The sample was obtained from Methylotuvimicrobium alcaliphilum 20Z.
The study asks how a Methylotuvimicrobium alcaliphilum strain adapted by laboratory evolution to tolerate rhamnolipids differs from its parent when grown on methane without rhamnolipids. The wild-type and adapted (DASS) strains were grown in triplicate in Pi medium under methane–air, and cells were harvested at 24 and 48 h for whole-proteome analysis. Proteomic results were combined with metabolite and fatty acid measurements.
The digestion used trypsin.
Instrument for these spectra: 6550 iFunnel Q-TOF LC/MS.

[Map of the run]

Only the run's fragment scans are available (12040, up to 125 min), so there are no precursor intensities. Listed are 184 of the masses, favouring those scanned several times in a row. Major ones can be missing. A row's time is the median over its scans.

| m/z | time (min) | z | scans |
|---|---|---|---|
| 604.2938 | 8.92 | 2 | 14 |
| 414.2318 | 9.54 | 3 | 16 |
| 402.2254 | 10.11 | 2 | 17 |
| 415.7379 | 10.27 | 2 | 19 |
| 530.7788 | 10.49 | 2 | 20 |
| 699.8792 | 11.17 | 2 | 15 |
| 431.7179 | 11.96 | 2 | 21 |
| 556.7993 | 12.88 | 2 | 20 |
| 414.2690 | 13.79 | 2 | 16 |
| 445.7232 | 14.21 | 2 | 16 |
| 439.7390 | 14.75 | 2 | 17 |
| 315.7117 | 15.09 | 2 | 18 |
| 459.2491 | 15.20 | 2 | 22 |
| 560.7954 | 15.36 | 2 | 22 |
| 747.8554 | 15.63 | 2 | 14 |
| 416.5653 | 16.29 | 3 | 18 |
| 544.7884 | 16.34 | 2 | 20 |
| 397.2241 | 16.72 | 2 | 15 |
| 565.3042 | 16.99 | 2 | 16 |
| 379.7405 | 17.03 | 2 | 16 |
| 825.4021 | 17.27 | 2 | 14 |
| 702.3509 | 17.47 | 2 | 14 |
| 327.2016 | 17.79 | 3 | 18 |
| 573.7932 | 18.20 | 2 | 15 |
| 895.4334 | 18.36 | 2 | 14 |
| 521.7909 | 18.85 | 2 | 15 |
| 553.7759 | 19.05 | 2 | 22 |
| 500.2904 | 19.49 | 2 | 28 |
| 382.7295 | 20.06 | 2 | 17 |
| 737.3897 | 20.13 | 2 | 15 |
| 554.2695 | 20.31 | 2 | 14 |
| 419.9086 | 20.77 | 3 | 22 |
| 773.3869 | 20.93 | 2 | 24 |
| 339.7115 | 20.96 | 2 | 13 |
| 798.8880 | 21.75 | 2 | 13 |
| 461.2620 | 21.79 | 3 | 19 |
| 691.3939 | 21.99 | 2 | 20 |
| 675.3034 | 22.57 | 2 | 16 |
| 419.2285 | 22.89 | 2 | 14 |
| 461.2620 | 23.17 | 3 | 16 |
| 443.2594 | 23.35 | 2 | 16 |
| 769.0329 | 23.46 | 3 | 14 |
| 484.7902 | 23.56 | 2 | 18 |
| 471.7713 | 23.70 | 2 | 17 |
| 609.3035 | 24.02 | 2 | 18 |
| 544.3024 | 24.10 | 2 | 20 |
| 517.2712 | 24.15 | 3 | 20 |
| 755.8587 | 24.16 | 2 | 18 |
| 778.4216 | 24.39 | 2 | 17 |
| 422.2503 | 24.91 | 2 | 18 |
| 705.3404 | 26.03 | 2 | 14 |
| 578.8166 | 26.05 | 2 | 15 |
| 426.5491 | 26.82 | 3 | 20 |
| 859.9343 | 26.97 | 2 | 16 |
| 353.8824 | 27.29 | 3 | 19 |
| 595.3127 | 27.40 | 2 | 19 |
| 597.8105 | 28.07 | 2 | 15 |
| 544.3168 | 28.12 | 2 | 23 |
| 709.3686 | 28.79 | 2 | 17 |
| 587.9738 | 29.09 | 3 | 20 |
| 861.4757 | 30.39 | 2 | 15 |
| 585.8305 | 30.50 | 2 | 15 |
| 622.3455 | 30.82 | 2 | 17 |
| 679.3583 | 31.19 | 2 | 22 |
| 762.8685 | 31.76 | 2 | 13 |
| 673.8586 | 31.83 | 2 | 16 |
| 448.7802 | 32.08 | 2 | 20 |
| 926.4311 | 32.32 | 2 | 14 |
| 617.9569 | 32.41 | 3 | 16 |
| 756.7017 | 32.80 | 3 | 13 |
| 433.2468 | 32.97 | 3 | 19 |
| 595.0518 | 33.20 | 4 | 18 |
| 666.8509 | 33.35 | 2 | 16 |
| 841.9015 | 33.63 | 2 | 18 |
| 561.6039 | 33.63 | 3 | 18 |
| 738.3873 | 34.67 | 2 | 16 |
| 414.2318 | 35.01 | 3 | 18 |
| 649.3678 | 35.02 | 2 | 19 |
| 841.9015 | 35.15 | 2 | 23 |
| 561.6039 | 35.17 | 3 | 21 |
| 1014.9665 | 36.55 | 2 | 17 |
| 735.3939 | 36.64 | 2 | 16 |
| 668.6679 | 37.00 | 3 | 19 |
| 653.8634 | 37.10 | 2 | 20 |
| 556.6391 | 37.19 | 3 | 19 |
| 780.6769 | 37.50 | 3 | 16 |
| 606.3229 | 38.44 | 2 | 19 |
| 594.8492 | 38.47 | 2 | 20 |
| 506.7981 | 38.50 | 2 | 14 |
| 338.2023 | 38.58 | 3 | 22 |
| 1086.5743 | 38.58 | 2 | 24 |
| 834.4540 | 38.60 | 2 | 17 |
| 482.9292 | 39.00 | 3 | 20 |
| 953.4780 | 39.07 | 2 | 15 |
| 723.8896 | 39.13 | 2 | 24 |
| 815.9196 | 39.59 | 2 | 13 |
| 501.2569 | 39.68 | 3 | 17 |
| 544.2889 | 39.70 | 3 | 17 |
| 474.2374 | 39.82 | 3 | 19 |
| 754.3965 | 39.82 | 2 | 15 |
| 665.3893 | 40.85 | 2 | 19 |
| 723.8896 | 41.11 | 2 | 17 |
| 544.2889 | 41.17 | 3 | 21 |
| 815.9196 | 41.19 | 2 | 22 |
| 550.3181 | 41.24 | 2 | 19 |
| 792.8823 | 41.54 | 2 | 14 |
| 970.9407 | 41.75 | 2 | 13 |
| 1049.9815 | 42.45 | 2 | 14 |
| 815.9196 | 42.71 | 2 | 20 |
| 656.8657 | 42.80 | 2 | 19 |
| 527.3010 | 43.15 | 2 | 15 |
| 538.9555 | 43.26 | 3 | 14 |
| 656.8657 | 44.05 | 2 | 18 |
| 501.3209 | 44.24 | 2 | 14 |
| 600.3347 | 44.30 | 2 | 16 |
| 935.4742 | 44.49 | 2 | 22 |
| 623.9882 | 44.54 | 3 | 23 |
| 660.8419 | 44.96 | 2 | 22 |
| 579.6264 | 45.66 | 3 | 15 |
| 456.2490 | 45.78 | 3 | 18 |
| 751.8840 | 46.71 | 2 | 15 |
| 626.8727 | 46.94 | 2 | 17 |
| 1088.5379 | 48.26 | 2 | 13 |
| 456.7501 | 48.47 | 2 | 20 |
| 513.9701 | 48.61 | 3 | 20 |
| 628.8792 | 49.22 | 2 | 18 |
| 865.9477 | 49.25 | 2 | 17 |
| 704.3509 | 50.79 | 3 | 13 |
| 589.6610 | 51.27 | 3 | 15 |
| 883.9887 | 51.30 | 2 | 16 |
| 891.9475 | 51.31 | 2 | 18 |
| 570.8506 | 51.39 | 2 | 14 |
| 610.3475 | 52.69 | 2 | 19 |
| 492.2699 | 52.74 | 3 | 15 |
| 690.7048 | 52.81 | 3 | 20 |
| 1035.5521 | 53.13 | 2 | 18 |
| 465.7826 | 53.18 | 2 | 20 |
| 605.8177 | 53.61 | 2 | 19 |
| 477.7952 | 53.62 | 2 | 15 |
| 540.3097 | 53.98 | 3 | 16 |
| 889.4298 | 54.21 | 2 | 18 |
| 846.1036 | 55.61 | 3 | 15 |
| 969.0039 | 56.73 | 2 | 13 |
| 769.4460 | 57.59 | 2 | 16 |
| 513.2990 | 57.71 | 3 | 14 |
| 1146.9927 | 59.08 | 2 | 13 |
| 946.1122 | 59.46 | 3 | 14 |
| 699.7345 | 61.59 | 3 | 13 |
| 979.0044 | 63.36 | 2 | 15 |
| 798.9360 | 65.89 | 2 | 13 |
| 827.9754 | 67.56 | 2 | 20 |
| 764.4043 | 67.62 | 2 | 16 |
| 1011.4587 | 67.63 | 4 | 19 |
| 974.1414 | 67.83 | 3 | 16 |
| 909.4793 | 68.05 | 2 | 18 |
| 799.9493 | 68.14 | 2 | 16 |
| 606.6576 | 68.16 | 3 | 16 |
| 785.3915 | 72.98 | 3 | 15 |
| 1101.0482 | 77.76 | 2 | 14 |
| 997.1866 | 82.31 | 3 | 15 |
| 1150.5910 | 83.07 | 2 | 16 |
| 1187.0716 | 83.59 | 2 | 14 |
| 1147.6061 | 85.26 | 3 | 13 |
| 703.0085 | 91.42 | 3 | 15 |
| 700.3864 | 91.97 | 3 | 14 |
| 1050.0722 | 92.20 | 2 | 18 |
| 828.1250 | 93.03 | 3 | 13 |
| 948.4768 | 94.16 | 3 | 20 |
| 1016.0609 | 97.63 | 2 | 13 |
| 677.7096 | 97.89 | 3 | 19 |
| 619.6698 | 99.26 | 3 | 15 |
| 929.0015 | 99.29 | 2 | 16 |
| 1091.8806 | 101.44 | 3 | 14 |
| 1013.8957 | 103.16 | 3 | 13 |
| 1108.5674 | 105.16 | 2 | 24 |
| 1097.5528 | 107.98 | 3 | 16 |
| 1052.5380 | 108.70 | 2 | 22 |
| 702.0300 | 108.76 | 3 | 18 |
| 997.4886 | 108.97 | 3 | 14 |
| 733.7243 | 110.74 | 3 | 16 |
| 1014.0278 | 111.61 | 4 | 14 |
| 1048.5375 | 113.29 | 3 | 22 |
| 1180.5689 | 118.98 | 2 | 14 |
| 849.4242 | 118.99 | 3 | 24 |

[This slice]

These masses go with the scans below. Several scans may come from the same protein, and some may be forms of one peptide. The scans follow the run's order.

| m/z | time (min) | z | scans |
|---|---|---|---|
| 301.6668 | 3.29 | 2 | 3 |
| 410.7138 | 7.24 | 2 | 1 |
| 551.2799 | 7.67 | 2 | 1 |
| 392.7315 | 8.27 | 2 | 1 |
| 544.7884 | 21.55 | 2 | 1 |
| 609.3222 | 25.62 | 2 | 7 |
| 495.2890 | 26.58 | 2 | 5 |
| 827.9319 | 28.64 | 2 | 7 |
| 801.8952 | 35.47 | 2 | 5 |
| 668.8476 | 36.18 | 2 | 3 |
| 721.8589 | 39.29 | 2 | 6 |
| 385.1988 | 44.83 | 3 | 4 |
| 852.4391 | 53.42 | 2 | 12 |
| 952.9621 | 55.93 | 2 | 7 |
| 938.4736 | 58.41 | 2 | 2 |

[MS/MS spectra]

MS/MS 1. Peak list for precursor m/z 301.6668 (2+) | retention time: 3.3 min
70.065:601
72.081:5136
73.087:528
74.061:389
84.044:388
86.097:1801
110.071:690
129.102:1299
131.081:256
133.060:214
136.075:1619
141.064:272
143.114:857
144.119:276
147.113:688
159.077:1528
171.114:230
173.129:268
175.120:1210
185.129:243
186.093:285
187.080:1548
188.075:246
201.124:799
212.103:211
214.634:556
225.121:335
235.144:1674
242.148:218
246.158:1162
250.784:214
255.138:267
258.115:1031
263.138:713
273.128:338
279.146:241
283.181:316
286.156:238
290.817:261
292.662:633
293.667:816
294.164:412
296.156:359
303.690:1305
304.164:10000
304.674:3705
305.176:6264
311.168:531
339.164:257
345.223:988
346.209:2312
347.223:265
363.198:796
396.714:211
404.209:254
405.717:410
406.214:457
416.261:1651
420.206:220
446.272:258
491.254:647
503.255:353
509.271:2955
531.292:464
Annotated peaks: none
Proposed sequence: not identified

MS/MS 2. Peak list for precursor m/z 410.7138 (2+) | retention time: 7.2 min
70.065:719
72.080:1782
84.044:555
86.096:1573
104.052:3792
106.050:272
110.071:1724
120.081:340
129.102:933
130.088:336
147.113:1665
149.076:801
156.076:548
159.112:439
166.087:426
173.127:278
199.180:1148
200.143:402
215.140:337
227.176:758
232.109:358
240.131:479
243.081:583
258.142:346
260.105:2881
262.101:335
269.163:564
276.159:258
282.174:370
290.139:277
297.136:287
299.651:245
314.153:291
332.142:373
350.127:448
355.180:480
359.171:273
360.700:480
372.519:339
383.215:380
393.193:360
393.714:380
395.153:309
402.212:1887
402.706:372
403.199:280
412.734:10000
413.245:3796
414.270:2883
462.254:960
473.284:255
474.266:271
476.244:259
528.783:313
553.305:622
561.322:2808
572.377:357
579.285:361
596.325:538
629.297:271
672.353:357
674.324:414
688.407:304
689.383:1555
Annotated peaks: 147.11 = y(1)+, 276.16 = y(2)+, 462.25 = y(4)+, 561.32 = y(5)+, 689.38 = y(6)+, 260.11 = b(2)+, 359.17 = b(3)+, 674.32 = b(6)+, 129.10 = y(1)-H2O+, 130.09 = y(1)-NH3+, 258.14 = y(2)-H2O+, 672.35 = y(6)-NH3+, 243.08 = b(2)-NH3+, 232.11 = a(2)+, 72.08 = immonium V, 84.04 = immonium E-H2O, 104.05 = immonium M
Proposed sequence: MQVSVEK 99%
From: Trigger factor (tig, G4T2I7)

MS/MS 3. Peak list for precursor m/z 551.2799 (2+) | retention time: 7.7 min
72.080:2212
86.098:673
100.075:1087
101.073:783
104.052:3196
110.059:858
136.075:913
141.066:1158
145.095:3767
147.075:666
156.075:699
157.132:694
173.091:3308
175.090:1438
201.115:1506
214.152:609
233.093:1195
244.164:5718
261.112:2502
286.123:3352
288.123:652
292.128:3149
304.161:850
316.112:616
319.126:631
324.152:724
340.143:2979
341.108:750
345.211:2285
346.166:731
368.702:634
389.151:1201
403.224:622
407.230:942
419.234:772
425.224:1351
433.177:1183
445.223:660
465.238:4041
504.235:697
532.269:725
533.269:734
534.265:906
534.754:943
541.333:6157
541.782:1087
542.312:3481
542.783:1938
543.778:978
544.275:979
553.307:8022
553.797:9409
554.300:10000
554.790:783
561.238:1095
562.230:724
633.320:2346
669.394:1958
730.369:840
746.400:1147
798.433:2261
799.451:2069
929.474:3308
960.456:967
Annotated peaks: 244.16 = y(2)+, 345.21 = y(3)+, 541.33 = y(5)+, 669.39 = y(6)+, 798.43 = y(7)+, 929.47 = y(8)+, 465.24 = y(8)++, 173.09 = b(2)+, 433.18 = b(4)+, 561.24 = b(5)+, 286.12 = b(3)-H2O+, 145.10 = a(2)+, 389.15 = internal MEQ, 72.08 = immonium V, 104.05 = immonium M
Proposed sequence: ATMEQPVTPK 99%
From: Winged helix-turn-helix domain-containing protein (MEALZ_1813, G4T1R7)

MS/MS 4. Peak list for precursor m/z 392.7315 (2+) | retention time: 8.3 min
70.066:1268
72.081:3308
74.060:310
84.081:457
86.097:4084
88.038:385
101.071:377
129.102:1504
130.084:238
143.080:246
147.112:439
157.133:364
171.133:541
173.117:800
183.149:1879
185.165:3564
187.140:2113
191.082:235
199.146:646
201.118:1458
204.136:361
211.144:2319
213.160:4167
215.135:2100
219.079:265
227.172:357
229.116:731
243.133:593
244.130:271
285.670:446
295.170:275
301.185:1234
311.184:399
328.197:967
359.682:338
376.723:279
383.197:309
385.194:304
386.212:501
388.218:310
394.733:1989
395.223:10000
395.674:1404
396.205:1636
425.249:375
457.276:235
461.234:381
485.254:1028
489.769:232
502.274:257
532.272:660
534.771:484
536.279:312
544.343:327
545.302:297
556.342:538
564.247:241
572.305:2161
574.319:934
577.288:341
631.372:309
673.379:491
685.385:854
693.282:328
Annotated peaks: 147.11 = y(1)+, 204.14 = y(2)+, 301.19 = y(3)+, 457.28 = y(5)+, 572.31 = y(6)+, 685.39 = y(7)+, 213.16 = b(2)+, 129.10 = y(1)-H2O+, 130.08 = y(1)-NH3+, 185.17 = a(2)+, 70.07 = immonium P, 72.08 = immonium V, 84.08 = immonium K-NH3, 86.10 = immonium L/I, 88.04 = immonium D
Proposed sequence: VLDGVPGK 99%
From: Copper-repressible polypeptide (corA, G4T0A5)

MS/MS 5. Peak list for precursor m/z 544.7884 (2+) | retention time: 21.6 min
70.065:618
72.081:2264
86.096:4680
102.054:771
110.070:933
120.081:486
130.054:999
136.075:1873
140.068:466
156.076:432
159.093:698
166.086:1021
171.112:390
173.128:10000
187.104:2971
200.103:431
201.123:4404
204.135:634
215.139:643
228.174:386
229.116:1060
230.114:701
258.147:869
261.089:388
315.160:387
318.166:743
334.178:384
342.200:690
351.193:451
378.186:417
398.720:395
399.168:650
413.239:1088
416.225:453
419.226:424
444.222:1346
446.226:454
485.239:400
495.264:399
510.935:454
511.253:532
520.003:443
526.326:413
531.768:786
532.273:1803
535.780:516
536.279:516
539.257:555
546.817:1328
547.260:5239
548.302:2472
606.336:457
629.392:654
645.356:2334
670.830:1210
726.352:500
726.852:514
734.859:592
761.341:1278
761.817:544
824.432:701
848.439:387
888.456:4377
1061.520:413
Annotated peaks: 204.14 = y(2)+, 532.27 = y(5)+, 645.36 = y(6)+, 416.23 = y(7)++, 888.46 = y(8)+, 201.12 = b(2)+, 258.15 = b(3)+, 444.22 = b(4)+, 173.13 = a(2)+, 535.78 = p-H2O++, 536.28 = p-NH3++, 171.11 = internal IG, 200.10 = internal AQ, 86.10 = immonium L/I, 102.05 = immonium E, 159.09 = immonium W
Proposed sequence: SIGWLAQEGK 99%
From: Winged helix-turn-helix domain-containing protein (MEALZ_1813, G4T1R7)

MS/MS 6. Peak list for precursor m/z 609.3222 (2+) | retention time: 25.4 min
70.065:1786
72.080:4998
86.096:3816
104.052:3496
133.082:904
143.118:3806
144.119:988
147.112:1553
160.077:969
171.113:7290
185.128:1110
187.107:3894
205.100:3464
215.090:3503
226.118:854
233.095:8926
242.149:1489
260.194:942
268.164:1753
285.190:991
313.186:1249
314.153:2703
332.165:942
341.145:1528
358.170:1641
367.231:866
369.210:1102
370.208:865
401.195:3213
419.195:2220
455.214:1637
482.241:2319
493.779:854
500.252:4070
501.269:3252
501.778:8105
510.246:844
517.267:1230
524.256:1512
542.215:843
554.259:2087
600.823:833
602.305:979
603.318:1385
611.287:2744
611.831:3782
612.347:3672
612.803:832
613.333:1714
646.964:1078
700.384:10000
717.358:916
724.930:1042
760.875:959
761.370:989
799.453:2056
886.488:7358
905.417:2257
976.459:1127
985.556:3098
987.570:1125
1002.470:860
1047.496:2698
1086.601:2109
Annotated peaks: 147.11 = y(1)+, 700.38 = y(6)+, 799.45 = y(7)+, 886.49 = y(8)+, 985.56 = y(9)+, 1086.60 = y(10)+, 233.10 = b(2)+, 332.17 = b(3)+, 419.20 = b(4)+, 314.15 = b(3)-H2O+, 500.25 = b(5)-H2O+, 205.10 = a(2)+, 455.21 = internal VPEE, 70.07 = immonium P, 72.08 = immonium V, 104.05 = immonium M
Proposed sequence: MTVSVPEEVVK 99%
From: Trigger factor (tig, G4T2I7)

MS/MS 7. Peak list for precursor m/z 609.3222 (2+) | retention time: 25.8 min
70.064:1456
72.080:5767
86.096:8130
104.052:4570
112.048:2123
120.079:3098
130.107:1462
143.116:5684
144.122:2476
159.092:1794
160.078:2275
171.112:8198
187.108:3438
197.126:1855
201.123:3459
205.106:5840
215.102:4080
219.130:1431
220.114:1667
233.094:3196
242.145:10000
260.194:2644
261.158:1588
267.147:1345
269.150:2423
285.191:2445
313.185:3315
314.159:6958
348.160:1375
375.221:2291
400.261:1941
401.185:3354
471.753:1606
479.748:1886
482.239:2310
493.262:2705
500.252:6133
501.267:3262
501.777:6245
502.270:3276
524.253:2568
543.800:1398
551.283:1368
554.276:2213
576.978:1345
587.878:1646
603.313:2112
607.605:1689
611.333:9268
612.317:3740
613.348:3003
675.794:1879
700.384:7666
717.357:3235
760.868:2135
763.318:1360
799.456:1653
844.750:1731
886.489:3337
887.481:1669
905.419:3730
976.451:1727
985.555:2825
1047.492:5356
Same precursor as scan 6 and at about the same time. The peaks in common include that scan's b(2)+, y(6)+, y(7)+, y(8)+ and y(9)+.
Annotated peaks: 700.38 = y(6)+, 799.46 = y(7)+, 886.49 = y(8)+, 985.56 = y(9)+, 543.80 = y(10)++, 233.09 = b(2)+, 314.16 = b(3)-H2O+, 401.19 = b(4)-H2O+, 500.25 = b(5)-H2O+, 554.28 = internal PEEVV, 70.06 = immonium P, 72.08 = immonium V, 104.05 = immonium M
Proposed sequence: MTVSVPEEVVK 99%
From: Trigger factor (tig, G4T2I7)

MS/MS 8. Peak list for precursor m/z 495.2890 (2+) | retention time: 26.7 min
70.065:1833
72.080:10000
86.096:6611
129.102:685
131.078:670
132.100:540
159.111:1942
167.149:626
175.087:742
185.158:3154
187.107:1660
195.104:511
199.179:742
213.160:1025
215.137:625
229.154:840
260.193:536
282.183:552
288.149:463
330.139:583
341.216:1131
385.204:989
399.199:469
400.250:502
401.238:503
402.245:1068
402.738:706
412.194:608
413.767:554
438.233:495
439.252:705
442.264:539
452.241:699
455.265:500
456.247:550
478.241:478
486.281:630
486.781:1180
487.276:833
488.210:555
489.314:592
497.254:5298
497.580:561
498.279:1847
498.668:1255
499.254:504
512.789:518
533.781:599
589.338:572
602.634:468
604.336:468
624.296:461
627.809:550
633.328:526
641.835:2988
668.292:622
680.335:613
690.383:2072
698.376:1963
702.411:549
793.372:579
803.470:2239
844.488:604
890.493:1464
Annotated peaks: 341.22 = y(3)+, 442.26 = y(4)+, 589.34 = y(5)+, 690.38 = y(6)+, 803.47 = y(7)+, 890.49 = y(8)+, 187.11 = b(2)+, 401.24 = b(4)+, 129.10 = y(1)-H2O+, 282.18 = b(3)-H2O+, 159.11 = a(2)+, 486.28 = p-H2O++, 486.78 = p-NH3++, 215.14 = internal LT, 70.07 = immonium P, 72.08 = immonium V, 86.10 = immonium L/I
Proposed sequence: VSLTFTPPK 90%
From: Copper-repressible polypeptide (corA, G4T0A5)

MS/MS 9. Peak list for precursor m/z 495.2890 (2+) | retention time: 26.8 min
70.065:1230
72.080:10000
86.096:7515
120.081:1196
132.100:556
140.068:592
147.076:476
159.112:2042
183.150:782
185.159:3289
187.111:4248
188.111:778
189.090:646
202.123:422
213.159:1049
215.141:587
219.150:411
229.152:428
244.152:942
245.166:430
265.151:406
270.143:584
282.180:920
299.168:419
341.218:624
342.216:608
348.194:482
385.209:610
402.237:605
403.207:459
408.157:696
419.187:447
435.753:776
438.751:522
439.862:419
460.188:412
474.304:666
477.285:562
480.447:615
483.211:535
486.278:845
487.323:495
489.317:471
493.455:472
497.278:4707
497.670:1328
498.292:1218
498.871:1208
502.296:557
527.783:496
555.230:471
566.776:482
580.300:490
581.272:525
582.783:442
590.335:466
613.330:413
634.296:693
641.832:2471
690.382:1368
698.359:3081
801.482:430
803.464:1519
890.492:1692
Same precursor as scan 8 and at about the same time. Shared peaks include that scan's y(3)+, y(6)+, y(7)+ and y(8)+.
Annotated peaks: 341.22 = y(3)+, 690.38 = y(6)+, 803.46 = y(7)+, 402.24 = y(7)++, 890.49 = y(8)+, 282.18 = b(3)-H2O+, 159.11 = a(2)+, 486.28 = p-H2O++, 215.14 = internal LT, 70.07 = immonium P, 72.08 = immonium V, 86.10 = immonium L/I, 120.08 = immonium F
Proposed sequence: VSLTFTPPK 90%
From: Copper-repressible polypeptide (corA, G4T0A5)

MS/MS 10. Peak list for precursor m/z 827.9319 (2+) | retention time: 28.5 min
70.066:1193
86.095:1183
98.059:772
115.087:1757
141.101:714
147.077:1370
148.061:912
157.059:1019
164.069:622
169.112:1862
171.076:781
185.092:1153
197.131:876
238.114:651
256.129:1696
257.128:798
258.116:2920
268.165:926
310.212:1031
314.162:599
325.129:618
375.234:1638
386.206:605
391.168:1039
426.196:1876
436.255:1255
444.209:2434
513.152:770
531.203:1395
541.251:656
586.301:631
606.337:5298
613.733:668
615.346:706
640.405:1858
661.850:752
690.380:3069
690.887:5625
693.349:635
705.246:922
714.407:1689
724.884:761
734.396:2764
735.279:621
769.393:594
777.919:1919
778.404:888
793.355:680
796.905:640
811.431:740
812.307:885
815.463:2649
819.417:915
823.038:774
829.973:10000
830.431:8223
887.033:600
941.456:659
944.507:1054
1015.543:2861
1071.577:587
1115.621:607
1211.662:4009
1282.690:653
Annotated peaks: 375.23 = y(3)+, 714.41 = y(6)+, 815.46 = y(7)+, 944.51 = y(8)+, 1015.54 = y(9)+, 1211.66 = y(11)+, 606.34 = y(11)++, 1282.69 = y(12)+, 690.38 = y(13)++, 444.21 = b(5)+, 941.46 = b(10)+, 724.88 = y(14)-H2O++, 171.08 = b(2)-H2O+, 426.20 = b(5)-H2O+, 693.35 = b(8)-H2O+, 819.42 = p-NH3++, 256.13 = internal SPA, 268.17 = internal APV, 436.26 = internal PAPVA, 70.07 = immonium P, 86.10 = immonium L/I
Proposed sequence: TSSPAPVAETPEISIR 99%
From: Winged helix-turn-helix domain-containing protein (MEALZ_1813, G4T1R7)

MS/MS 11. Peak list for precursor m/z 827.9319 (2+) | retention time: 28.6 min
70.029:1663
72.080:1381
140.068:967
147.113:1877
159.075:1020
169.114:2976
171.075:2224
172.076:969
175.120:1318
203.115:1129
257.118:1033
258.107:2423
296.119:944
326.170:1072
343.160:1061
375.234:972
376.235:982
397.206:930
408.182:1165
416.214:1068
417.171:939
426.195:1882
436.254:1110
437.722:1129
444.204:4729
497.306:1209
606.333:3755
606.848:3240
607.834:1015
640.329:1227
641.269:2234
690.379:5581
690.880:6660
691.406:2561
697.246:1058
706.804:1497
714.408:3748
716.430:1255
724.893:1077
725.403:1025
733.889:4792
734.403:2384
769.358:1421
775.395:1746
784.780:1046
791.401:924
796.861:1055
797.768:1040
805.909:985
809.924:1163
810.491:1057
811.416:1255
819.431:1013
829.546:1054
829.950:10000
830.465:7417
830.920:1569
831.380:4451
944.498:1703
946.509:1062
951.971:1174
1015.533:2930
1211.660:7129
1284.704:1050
The same precursor as scan 10 and at about the same time. The peaks in common include that scan's b(5)+, y(3)+, y(6)+, y(8)+, y(9)+, y(11)+, y(11)++ and y(13)++.
Annotated peaks: 175.12 = y(1)+, 375.23 = y(3)+, 714.41 = y(6)+, 944.50 = y(8)+, 1015.53 = y(9)+, 1211.66 = y(11)+, 606.33 = y(11)++, 690.38 = y(13)++, 733.89 = y(14)++, 444.20 = b(5)+, 640.33 = b(7)+, 724.89 = y(14)-H2O++, 171.08 = b(2)-H2O+, 258.11 = b(3)-H2O+, 426.20 = b(5)-H2O+, 416.21 = a(5)+, 819.43 = p-NH3++, 343.16 = internal SSPA, 397.21 = internal PVAE, 436.25 = internal PAPVA, 72.08 = immonium V, 690.88 = y(13)++ 13C
Proposed sequence: TSSPAPVAETPEISIR 99%
From: Winged helix-turn-helix domain-containing protein (MEALZ_1813, G4T1R7)

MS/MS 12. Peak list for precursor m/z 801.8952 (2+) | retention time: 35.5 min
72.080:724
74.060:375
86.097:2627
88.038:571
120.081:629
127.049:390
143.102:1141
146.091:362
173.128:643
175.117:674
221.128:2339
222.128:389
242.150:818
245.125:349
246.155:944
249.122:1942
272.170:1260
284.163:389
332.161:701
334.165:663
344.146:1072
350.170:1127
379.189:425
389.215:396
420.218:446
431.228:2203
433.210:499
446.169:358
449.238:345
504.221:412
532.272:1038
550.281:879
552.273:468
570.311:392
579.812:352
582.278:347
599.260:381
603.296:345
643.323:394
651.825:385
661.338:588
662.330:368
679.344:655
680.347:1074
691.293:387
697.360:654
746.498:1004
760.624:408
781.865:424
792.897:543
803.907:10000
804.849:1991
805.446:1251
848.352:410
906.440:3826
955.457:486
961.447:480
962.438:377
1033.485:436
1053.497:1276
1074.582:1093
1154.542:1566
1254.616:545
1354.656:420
Annotated peaks: 389.22 = y(4)+, 552.27 = y(5)+, 680.35 = y(6)+, 906.44 = y(8)+, 1053.50 = y(9)+, 1154.54 = y(10)+, 1354.66 = y(12)+, 249.12 = b(2)+, 350.17 = b(3)+, 449.24 = b(4)+, 550.28 = b(5)+, 697.36 = b(6)+, 332.16 = b(3)-H2O+, 431.23 = b(4)-H2O+, 532.27 = b(5)-H2O+, 679.34 = b(6)-H2O+, 1033.49 = b(9)-H2O+, 74.06 = a(1)+, 221.13 = a(2)+, 792.90 = p-H2O++, 72.08 = immonium V, 120.08 = immonium F
Proposed sequence: TFTVTFPEQYGNAK 90%
From: Trigger factor (tig, G4T2I7)

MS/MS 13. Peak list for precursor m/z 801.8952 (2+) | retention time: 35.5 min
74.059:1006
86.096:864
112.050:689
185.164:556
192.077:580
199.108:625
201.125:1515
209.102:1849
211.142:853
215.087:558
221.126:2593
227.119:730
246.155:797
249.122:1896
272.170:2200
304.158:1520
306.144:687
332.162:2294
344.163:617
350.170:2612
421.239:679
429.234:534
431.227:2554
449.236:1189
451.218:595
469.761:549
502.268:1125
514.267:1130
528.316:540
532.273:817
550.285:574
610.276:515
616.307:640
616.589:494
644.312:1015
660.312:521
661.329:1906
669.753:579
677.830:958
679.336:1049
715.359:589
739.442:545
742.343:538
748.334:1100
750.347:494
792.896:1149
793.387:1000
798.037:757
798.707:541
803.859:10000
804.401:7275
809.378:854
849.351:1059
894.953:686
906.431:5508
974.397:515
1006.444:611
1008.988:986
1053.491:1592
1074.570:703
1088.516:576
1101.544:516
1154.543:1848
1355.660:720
The same precursor as scan 12 and at about the same time. Recurring here: scan 12's b(2)+, b(3)+, b(4)+, b(5)+, y(8)+, y(9)+ and y(10)+.
Annotated peaks: 809.38 = y(7)+, 906.43 = y(8)+, 1053.49 = y(9)+, 1154.54 = y(10)+, 677.83 = y(12)++, 249.12 = b(2)+, 350.17 = b(3)+, 449.24 = b(4)+, 550.29 = b(5)+, 201.13 = y(2)-NH3+, 332.16 = b(3)-H2O+, 431.23 = b(4)-H2O+, 532.27 = b(5)-H2O+, 679.34 = b(6)-H2O+, 74.06 = a(1)+, 221.13 = a(2)+, 792.90 = p-H2O++, 793.39 = p-NH3++
Proposed sequence: TFTVTFPEQYGNAK 90%
From: Trigger factor (tig, G4T2I7)

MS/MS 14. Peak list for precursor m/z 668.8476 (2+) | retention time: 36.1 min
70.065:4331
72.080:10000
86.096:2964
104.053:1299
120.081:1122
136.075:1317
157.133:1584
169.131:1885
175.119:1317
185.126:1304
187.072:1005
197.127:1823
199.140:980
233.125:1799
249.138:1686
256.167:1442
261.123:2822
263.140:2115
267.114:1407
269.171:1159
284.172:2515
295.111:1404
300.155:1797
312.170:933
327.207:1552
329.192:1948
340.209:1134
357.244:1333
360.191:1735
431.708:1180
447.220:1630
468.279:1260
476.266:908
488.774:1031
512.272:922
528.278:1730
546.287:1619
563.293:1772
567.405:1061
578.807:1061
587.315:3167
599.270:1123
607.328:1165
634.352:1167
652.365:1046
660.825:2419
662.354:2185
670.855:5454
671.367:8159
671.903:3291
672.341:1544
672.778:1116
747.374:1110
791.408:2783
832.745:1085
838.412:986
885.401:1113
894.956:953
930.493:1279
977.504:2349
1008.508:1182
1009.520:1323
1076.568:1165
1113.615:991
Annotated peaks: 175.12 = y(1)+, 329.19 = y(3)+, 476.27 = y(4)+, 563.29 = y(5)+, 662.35 = y(6)+, 791.41 = y(7)+, 977.50 = y(9)+, 1076.57 = y(10)+, 587.32 = y(11)++, 261.12 = b(2)+, 360.19 = b(3)+, 447.22 = b(4)+, 546.29 = b(5)+, 1008.51 = b(9)+, 312.17 = y(3)-NH3+, 578.81 = y(11)-NH3++, 528.28 = b(5)-H2O+, 233.13 = a(2)+, 197.13 = internal PV, 512.27 = internal PVSVE, 70.07 = immonium P, 72.08 = immonium V, 120.08 = immonium F, 136.08 = immonium Y, 1009.52 = b(9)+ 13C
Proposed sequence: YPVSVEVSFPGR 99%
From: Copper-repressible polypeptide (corA, G4T0A5)

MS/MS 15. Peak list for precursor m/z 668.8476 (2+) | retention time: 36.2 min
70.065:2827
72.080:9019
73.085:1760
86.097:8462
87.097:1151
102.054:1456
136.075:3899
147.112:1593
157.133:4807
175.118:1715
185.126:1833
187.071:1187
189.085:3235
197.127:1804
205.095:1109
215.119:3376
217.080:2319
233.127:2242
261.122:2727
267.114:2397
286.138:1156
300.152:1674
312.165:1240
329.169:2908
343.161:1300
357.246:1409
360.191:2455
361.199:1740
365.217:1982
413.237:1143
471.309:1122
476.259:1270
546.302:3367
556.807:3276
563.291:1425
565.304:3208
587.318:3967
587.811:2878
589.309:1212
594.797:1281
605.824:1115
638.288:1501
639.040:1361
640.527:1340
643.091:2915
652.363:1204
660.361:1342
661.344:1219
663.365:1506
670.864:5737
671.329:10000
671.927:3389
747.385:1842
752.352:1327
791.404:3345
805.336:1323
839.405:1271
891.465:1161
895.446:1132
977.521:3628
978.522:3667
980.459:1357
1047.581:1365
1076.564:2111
The same precursor as scan 14 and at about the same time. The peaks in common include that scan's b(3)+, y(1)+, y(4)+, y(5)+, y(7)+, y(9)+, y(10)+ and y(11)++.
Annotated peaks: 175.12 = y(1)+, 476.26 = y(4)+, 563.29 = y(5)+, 791.40 = y(7)+, 977.52 = y(9)+, 1076.56 = y(10)+, 587.32 = y(11)++, 261.12 = b(2)+, 360.19 = b(3)+, 546.30 = b(5)+, 312.17 = y(3)-NH3+, 233.13 = a(2)+, 70.07 = immonium P, 72.08 = immonium V, 102.05 = immonium E, 136.08 = immonium Y, 73.09 = immonium V 13C, 978.52 = y(9)+ 13C
Proposed sequence: YPVSVEVSFPGR 99%
From: Copper-repressible polypeptide (corA, G4T0A5)

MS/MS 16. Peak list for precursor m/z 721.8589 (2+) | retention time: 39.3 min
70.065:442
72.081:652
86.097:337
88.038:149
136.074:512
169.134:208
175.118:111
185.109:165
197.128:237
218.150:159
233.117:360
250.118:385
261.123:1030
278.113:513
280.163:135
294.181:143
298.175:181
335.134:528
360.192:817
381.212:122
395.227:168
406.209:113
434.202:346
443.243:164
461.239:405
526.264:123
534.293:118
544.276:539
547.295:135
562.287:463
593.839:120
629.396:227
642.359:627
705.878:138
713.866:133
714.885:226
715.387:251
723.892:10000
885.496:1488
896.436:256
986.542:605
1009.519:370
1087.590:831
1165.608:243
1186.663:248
Annotated peaks: 294.18 = y(2)+, 395.23 = y(3)+, 896.44 = y(8)+, 1009.52 = y(9)+, 1165.61 = y(11)+, 278.11 = b(2)+, 335.13 = b(3)+, 434.20 = b(4)+, 250.12 = a(2)+, 406.21 = a(4)+, 72.08 = immonium V, 86.10 = immonium L/I, 88.04 = immonium D, 136.07 = immonium Y
Proposed sequence: NYGVLDGDLTTFK 99%
From: Trigger factor (tig, G4T2I7)

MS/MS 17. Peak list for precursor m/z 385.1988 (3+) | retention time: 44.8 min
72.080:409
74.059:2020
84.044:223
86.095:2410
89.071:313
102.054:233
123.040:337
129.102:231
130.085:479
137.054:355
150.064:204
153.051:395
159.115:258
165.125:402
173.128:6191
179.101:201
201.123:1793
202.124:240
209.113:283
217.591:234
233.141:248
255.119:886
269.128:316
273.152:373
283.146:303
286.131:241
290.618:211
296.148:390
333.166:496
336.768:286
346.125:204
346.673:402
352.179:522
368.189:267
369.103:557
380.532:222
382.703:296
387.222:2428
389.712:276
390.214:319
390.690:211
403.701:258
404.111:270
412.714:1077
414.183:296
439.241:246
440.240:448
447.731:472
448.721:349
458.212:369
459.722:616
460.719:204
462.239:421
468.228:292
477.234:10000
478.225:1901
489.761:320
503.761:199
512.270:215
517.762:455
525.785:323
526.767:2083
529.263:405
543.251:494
Annotated peaks: none
Proposed sequence: none found

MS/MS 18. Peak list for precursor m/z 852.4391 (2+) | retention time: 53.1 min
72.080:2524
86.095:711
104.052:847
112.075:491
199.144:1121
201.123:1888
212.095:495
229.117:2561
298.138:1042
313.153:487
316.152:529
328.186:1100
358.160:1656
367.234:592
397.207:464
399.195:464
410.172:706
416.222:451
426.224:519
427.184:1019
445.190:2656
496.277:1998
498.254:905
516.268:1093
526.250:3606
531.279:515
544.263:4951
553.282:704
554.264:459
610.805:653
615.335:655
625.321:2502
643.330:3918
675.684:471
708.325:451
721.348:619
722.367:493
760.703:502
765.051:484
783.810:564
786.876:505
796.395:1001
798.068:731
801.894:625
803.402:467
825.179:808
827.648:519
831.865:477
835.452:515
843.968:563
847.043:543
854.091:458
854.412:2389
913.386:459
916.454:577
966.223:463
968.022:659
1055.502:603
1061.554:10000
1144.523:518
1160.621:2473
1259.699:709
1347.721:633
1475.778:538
Annotated peaks: 722.37 = y(6)+, 835.45 = y(7)+, 1061.55 = y(9)+, 531.28 = y(9)++, 1160.62 = y(10)+, 1259.70 = y(11)+, 1475.78 = y(13)+, 229.12 = b(2)+, 358.16 = b(3)+, 445.19 = b(4)+, 544.26 = b(5)+, 643.33 = b(6)+, 427.18 = b(4)-H2O+, 526.25 = b(5)-H2O+, 625.32 = b(6)-H2O+, 201.12 = a(2)+, 516.27 = a(5)+, 615.34 = a(6)+, 199.14 = internal VV, 298.14 = internal ESV-H2O, 316.15 = internal ESV, 72.08 = immonium V, 86.10 = immonium L/I
Proposed sequence: VEESVVPEIDAEFLK 99%
From: Trigger factor (tig, G4T2I7)

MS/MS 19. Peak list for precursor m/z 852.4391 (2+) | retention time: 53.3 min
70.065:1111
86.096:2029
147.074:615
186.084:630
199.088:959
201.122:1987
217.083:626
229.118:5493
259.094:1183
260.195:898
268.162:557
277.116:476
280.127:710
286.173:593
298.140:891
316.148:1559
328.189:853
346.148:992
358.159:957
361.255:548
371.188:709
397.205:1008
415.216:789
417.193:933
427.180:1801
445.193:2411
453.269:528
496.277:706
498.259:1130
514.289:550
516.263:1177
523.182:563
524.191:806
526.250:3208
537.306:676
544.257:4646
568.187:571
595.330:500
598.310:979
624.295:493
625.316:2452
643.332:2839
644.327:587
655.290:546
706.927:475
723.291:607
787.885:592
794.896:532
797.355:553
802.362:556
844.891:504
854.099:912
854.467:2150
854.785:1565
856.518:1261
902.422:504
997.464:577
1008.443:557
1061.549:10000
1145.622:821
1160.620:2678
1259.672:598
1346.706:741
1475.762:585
The same precursor as scan 18 and at about the same time. The peaks in common include scan 18's b(3)+, b(4)+, b(5)+, b(6)+, y(9)+, y(10)+, y(11)+ and y(13)+.
Annotated peaks: 260.20 = y(2)+, 1061.55 = y(9)+, 1160.62 = y(10)+, 1259.67 = y(11)+, 1346.71 = y(12)+, 1475.76 = y(13)+, 229.12 = b(2)+, 358.16 = b(3)+, 445.19 = b(4)+, 544.26 = b(5)+, 643.33 = b(6)+, 427.18 = b(4)-H2O+, 526.25 = b(5)-H2O+, 625.32 = b(6)-H2O+, 201.12 = a(2)+, 516.26 = a(5)+, 217.08 = internal ES, 259.09 = internal EE, 277.12 = internal EF, 298.14 = internal ESV-H2O, 316.15 = internal ESV, 415.22 = internal ESVV, 655.29 = internal PEIDAE, 70.07 = immonium P, 86.10 = immonium L/I
Proposed sequence: VEESVVPEIDAEFLK 90%
From: Trigger factor (tig, G4T2I7)

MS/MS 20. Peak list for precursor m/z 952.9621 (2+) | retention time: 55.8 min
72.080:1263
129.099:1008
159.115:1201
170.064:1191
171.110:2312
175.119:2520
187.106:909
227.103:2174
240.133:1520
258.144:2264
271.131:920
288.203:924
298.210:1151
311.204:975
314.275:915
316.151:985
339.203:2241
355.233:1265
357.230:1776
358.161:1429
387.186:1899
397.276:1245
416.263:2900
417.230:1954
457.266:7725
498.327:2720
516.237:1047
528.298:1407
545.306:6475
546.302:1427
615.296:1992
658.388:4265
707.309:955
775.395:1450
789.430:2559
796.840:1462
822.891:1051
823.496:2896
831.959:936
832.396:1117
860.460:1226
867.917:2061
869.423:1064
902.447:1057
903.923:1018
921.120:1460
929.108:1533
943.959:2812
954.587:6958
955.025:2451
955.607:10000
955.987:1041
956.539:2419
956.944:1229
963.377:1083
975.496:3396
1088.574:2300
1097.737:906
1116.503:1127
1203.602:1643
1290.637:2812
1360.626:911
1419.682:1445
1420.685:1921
Annotated peaks: 175.12 = y(1)+, 288.20 = y(2)+, 416.26 = y(3)+, 545.31 = y(4)+, 658.39 = y(5)+, 789.43 = y(6)+, 860.46 = y(7)+, 975.50 = y(8)+, 1088.57 = y(9)+, 1203.60 = y(10)+, 1290.64 = y(11)+, 1419.68 = y(12)+, 867.92 = y(15)++, 171.11 = b(2)+, 258.14 = b(3)+, 615.30 = b(6)+, 1116.50 = b(11)+, 1360.63 = b(13)+, 240.13 = b(3)-H2O+, 339.20 = b(4)-H2O+, 943.96 = p-H2O++, 316.15 = internal SVE, 358.16 = internal VEE, 387.19 = internal ASVE, 72.08 = immonium V, 1420.69 = y(12)+ 13C
Proposed sequence: VASVEESDLDAMIEQIR 99%
From: Trigger factor (tig, G4T2I7)

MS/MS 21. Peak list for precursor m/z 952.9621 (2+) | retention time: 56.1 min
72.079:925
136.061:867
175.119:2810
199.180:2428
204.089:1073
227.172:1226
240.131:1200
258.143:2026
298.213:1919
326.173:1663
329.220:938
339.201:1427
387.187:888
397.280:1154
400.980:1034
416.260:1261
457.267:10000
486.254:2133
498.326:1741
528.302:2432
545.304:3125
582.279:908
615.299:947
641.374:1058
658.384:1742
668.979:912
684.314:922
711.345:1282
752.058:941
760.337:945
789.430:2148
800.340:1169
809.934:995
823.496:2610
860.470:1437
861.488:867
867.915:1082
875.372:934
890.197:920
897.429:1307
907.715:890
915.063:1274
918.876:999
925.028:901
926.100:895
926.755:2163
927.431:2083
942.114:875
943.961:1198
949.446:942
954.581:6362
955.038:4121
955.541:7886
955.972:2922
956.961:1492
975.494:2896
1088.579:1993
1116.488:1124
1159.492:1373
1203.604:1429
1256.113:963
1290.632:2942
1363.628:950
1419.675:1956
The same precursor as scan 20 and at about the same time. Recurring here: scan 20's y(6)+, y(7)+, y(8)+, y(9)+, y(10)+, y(11)+, y(12)+ and y(15)++.
Annotated peaks: 175.12 = y(1)+, 416.26 = y(3)+, 545.30 = y(4)+, 658.38 = y(5)+, 789.43 = y(6)+, 860.47 = y(7)+, 975.49 = y(8)+, 1088.58 = y(9)+, 1203.60 = y(10)+, 1290.63 = y(11)+, 1419.68 = y(12)+, 867.92 = y(15)++, 258.14 = b(3)+, 486.25 = b(5)+, 615.30 = b(6)+, 240.13 = b(3)-H2O+, 339.20 = b(4)-H2O+, 684.31 = b(7)-H2O+, 943.96 = p-H2O++, 387.19 = internal ASVE, 72.08 = immonium V
Proposed sequence: VASVEESDLDAMIEQIR 99%
From: Trigger factor (tig, G4T2I7)

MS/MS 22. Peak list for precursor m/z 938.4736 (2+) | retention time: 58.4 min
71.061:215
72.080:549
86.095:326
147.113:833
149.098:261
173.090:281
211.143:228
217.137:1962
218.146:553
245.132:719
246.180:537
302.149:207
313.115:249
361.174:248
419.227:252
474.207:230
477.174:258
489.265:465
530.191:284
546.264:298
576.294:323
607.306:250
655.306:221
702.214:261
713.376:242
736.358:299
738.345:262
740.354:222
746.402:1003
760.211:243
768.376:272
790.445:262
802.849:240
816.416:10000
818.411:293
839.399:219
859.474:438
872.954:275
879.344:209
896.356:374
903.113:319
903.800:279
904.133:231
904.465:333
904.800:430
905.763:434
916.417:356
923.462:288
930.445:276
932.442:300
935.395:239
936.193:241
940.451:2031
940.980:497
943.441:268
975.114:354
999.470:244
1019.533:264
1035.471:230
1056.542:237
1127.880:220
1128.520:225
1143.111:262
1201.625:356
Annotated peaks: 147.11 = y(1)+, 246.18 = y(2)+, 489.27 = y(5)+, 576.29 = y(6)+, 746.40 = y(8)+, 859.47 = y(9)+, 1201.63 = y(12)+, 816.42 = y(16)++, 872.95 = y(17)++, 245.13 = b(2)+, 546.26 = b(5)+, 999.47 = b(9)-H2O+, 217.14 = a(2)+, 211.14 = internal IP, 302.15 = internal PGF, 72.08 = immonium V, 86.10 = immonium L/I
Proposed sequence: MIPGFEDNLIGLSAGDVK 99%
From: Trigger factor (tig, G4T2I7)

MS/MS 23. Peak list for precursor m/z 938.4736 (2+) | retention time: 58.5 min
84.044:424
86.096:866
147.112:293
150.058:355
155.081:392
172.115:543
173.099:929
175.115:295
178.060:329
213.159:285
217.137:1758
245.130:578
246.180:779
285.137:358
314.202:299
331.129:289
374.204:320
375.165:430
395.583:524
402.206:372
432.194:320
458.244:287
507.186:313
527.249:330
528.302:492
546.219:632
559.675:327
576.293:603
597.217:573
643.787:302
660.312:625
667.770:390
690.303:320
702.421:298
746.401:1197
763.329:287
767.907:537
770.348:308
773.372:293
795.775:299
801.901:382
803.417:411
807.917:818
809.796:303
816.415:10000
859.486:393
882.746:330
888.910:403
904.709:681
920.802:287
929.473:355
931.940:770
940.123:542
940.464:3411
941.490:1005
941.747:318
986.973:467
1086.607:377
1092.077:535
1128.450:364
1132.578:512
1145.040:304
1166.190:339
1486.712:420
The same precursor as scan 22 and at about the same time. The peaks in common include that scan's b(2)+, y(1)+, y(2)+, y(6)+, y(8)+, y(9)+ and y(16)++.
Annotated peaks: 147.11 = y(1)+, 246.18 = y(2)+, 576.29 = y(6)+, 746.40 = y(8)+, 859.49 = y(9)+, 1086.61 = y(11)+, 816.42 = y(16)++, 245.13 = b(2)+, 217.14 = a(2)+, 929.47 = p-H2O++, 155.08 = internal PG, 546.22 = internal PGFED, 84.04 = immonium E-H2O, 86.10 = immonium L/I
Proposed sequence: MIPGFEDNLIGLSAGDVK 90%
From: Trigger factor (tig, G4T2I7)

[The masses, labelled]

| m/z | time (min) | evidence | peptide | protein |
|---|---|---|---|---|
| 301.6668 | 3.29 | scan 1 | unlabelled | - |
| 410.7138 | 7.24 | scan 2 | MQVSVEK | tig |
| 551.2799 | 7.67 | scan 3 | ATMEQPVTPK | Winged helix-turn-helix domain-containing protein (G4T1R7) |
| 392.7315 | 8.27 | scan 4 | VLDGVPGK | corA |
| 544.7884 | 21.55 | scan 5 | SIGWLAQEGK | Winged helix-turn-helix domain-containing protein (G4T1R7) |
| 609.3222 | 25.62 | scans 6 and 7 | MTVSVPEEVVK | tig |
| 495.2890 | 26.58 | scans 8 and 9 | VSLTFTPPK | corA |
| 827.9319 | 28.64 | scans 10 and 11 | TSSPAPVAETPEISIR | Winged helix-turn-helix domain-containing protein (G4T1R7) |
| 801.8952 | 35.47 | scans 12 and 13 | TFTVTFPEQYGNAK | tig |
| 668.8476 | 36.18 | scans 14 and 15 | YPVSVEVSFPGR | corA |
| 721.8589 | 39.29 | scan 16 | NYGVLDGDLTTFK | tig |
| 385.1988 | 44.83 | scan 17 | unlabelled | - |
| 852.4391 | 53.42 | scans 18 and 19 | VEESVVPEIDAEFLK | tig |
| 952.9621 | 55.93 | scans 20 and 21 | VASVEESDLDAMIEQIR | tig |
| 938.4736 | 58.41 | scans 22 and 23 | MIPGFEDNLIGLSAGDVK | tig |

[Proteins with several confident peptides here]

- Scans 2, 6, 7, 12, 13, 16, 18, 19, 20, 21, 22 and 23: 7 peptides of Trigger factor (tig, G4T2I7). These scans cover residues 1-7, 15-25, 127-143, 192-223 and 238-265 of its 431 residues.
- Scans 3, 5, 10 and 11: 3 peptides of Winged helix-turn-helix domain-containing protein (MEALZ_1813, G4T1R7). These scans cover residues 66-75, 94-109 and 148-157 of its 172 residues.
- Scans 4, 8, 9, 14 and 15: 3 peptides of Copper-repressible polypeptide (corA, G4T0A5). These scans cover residues 176-192 and 219-230 of its 230 residues.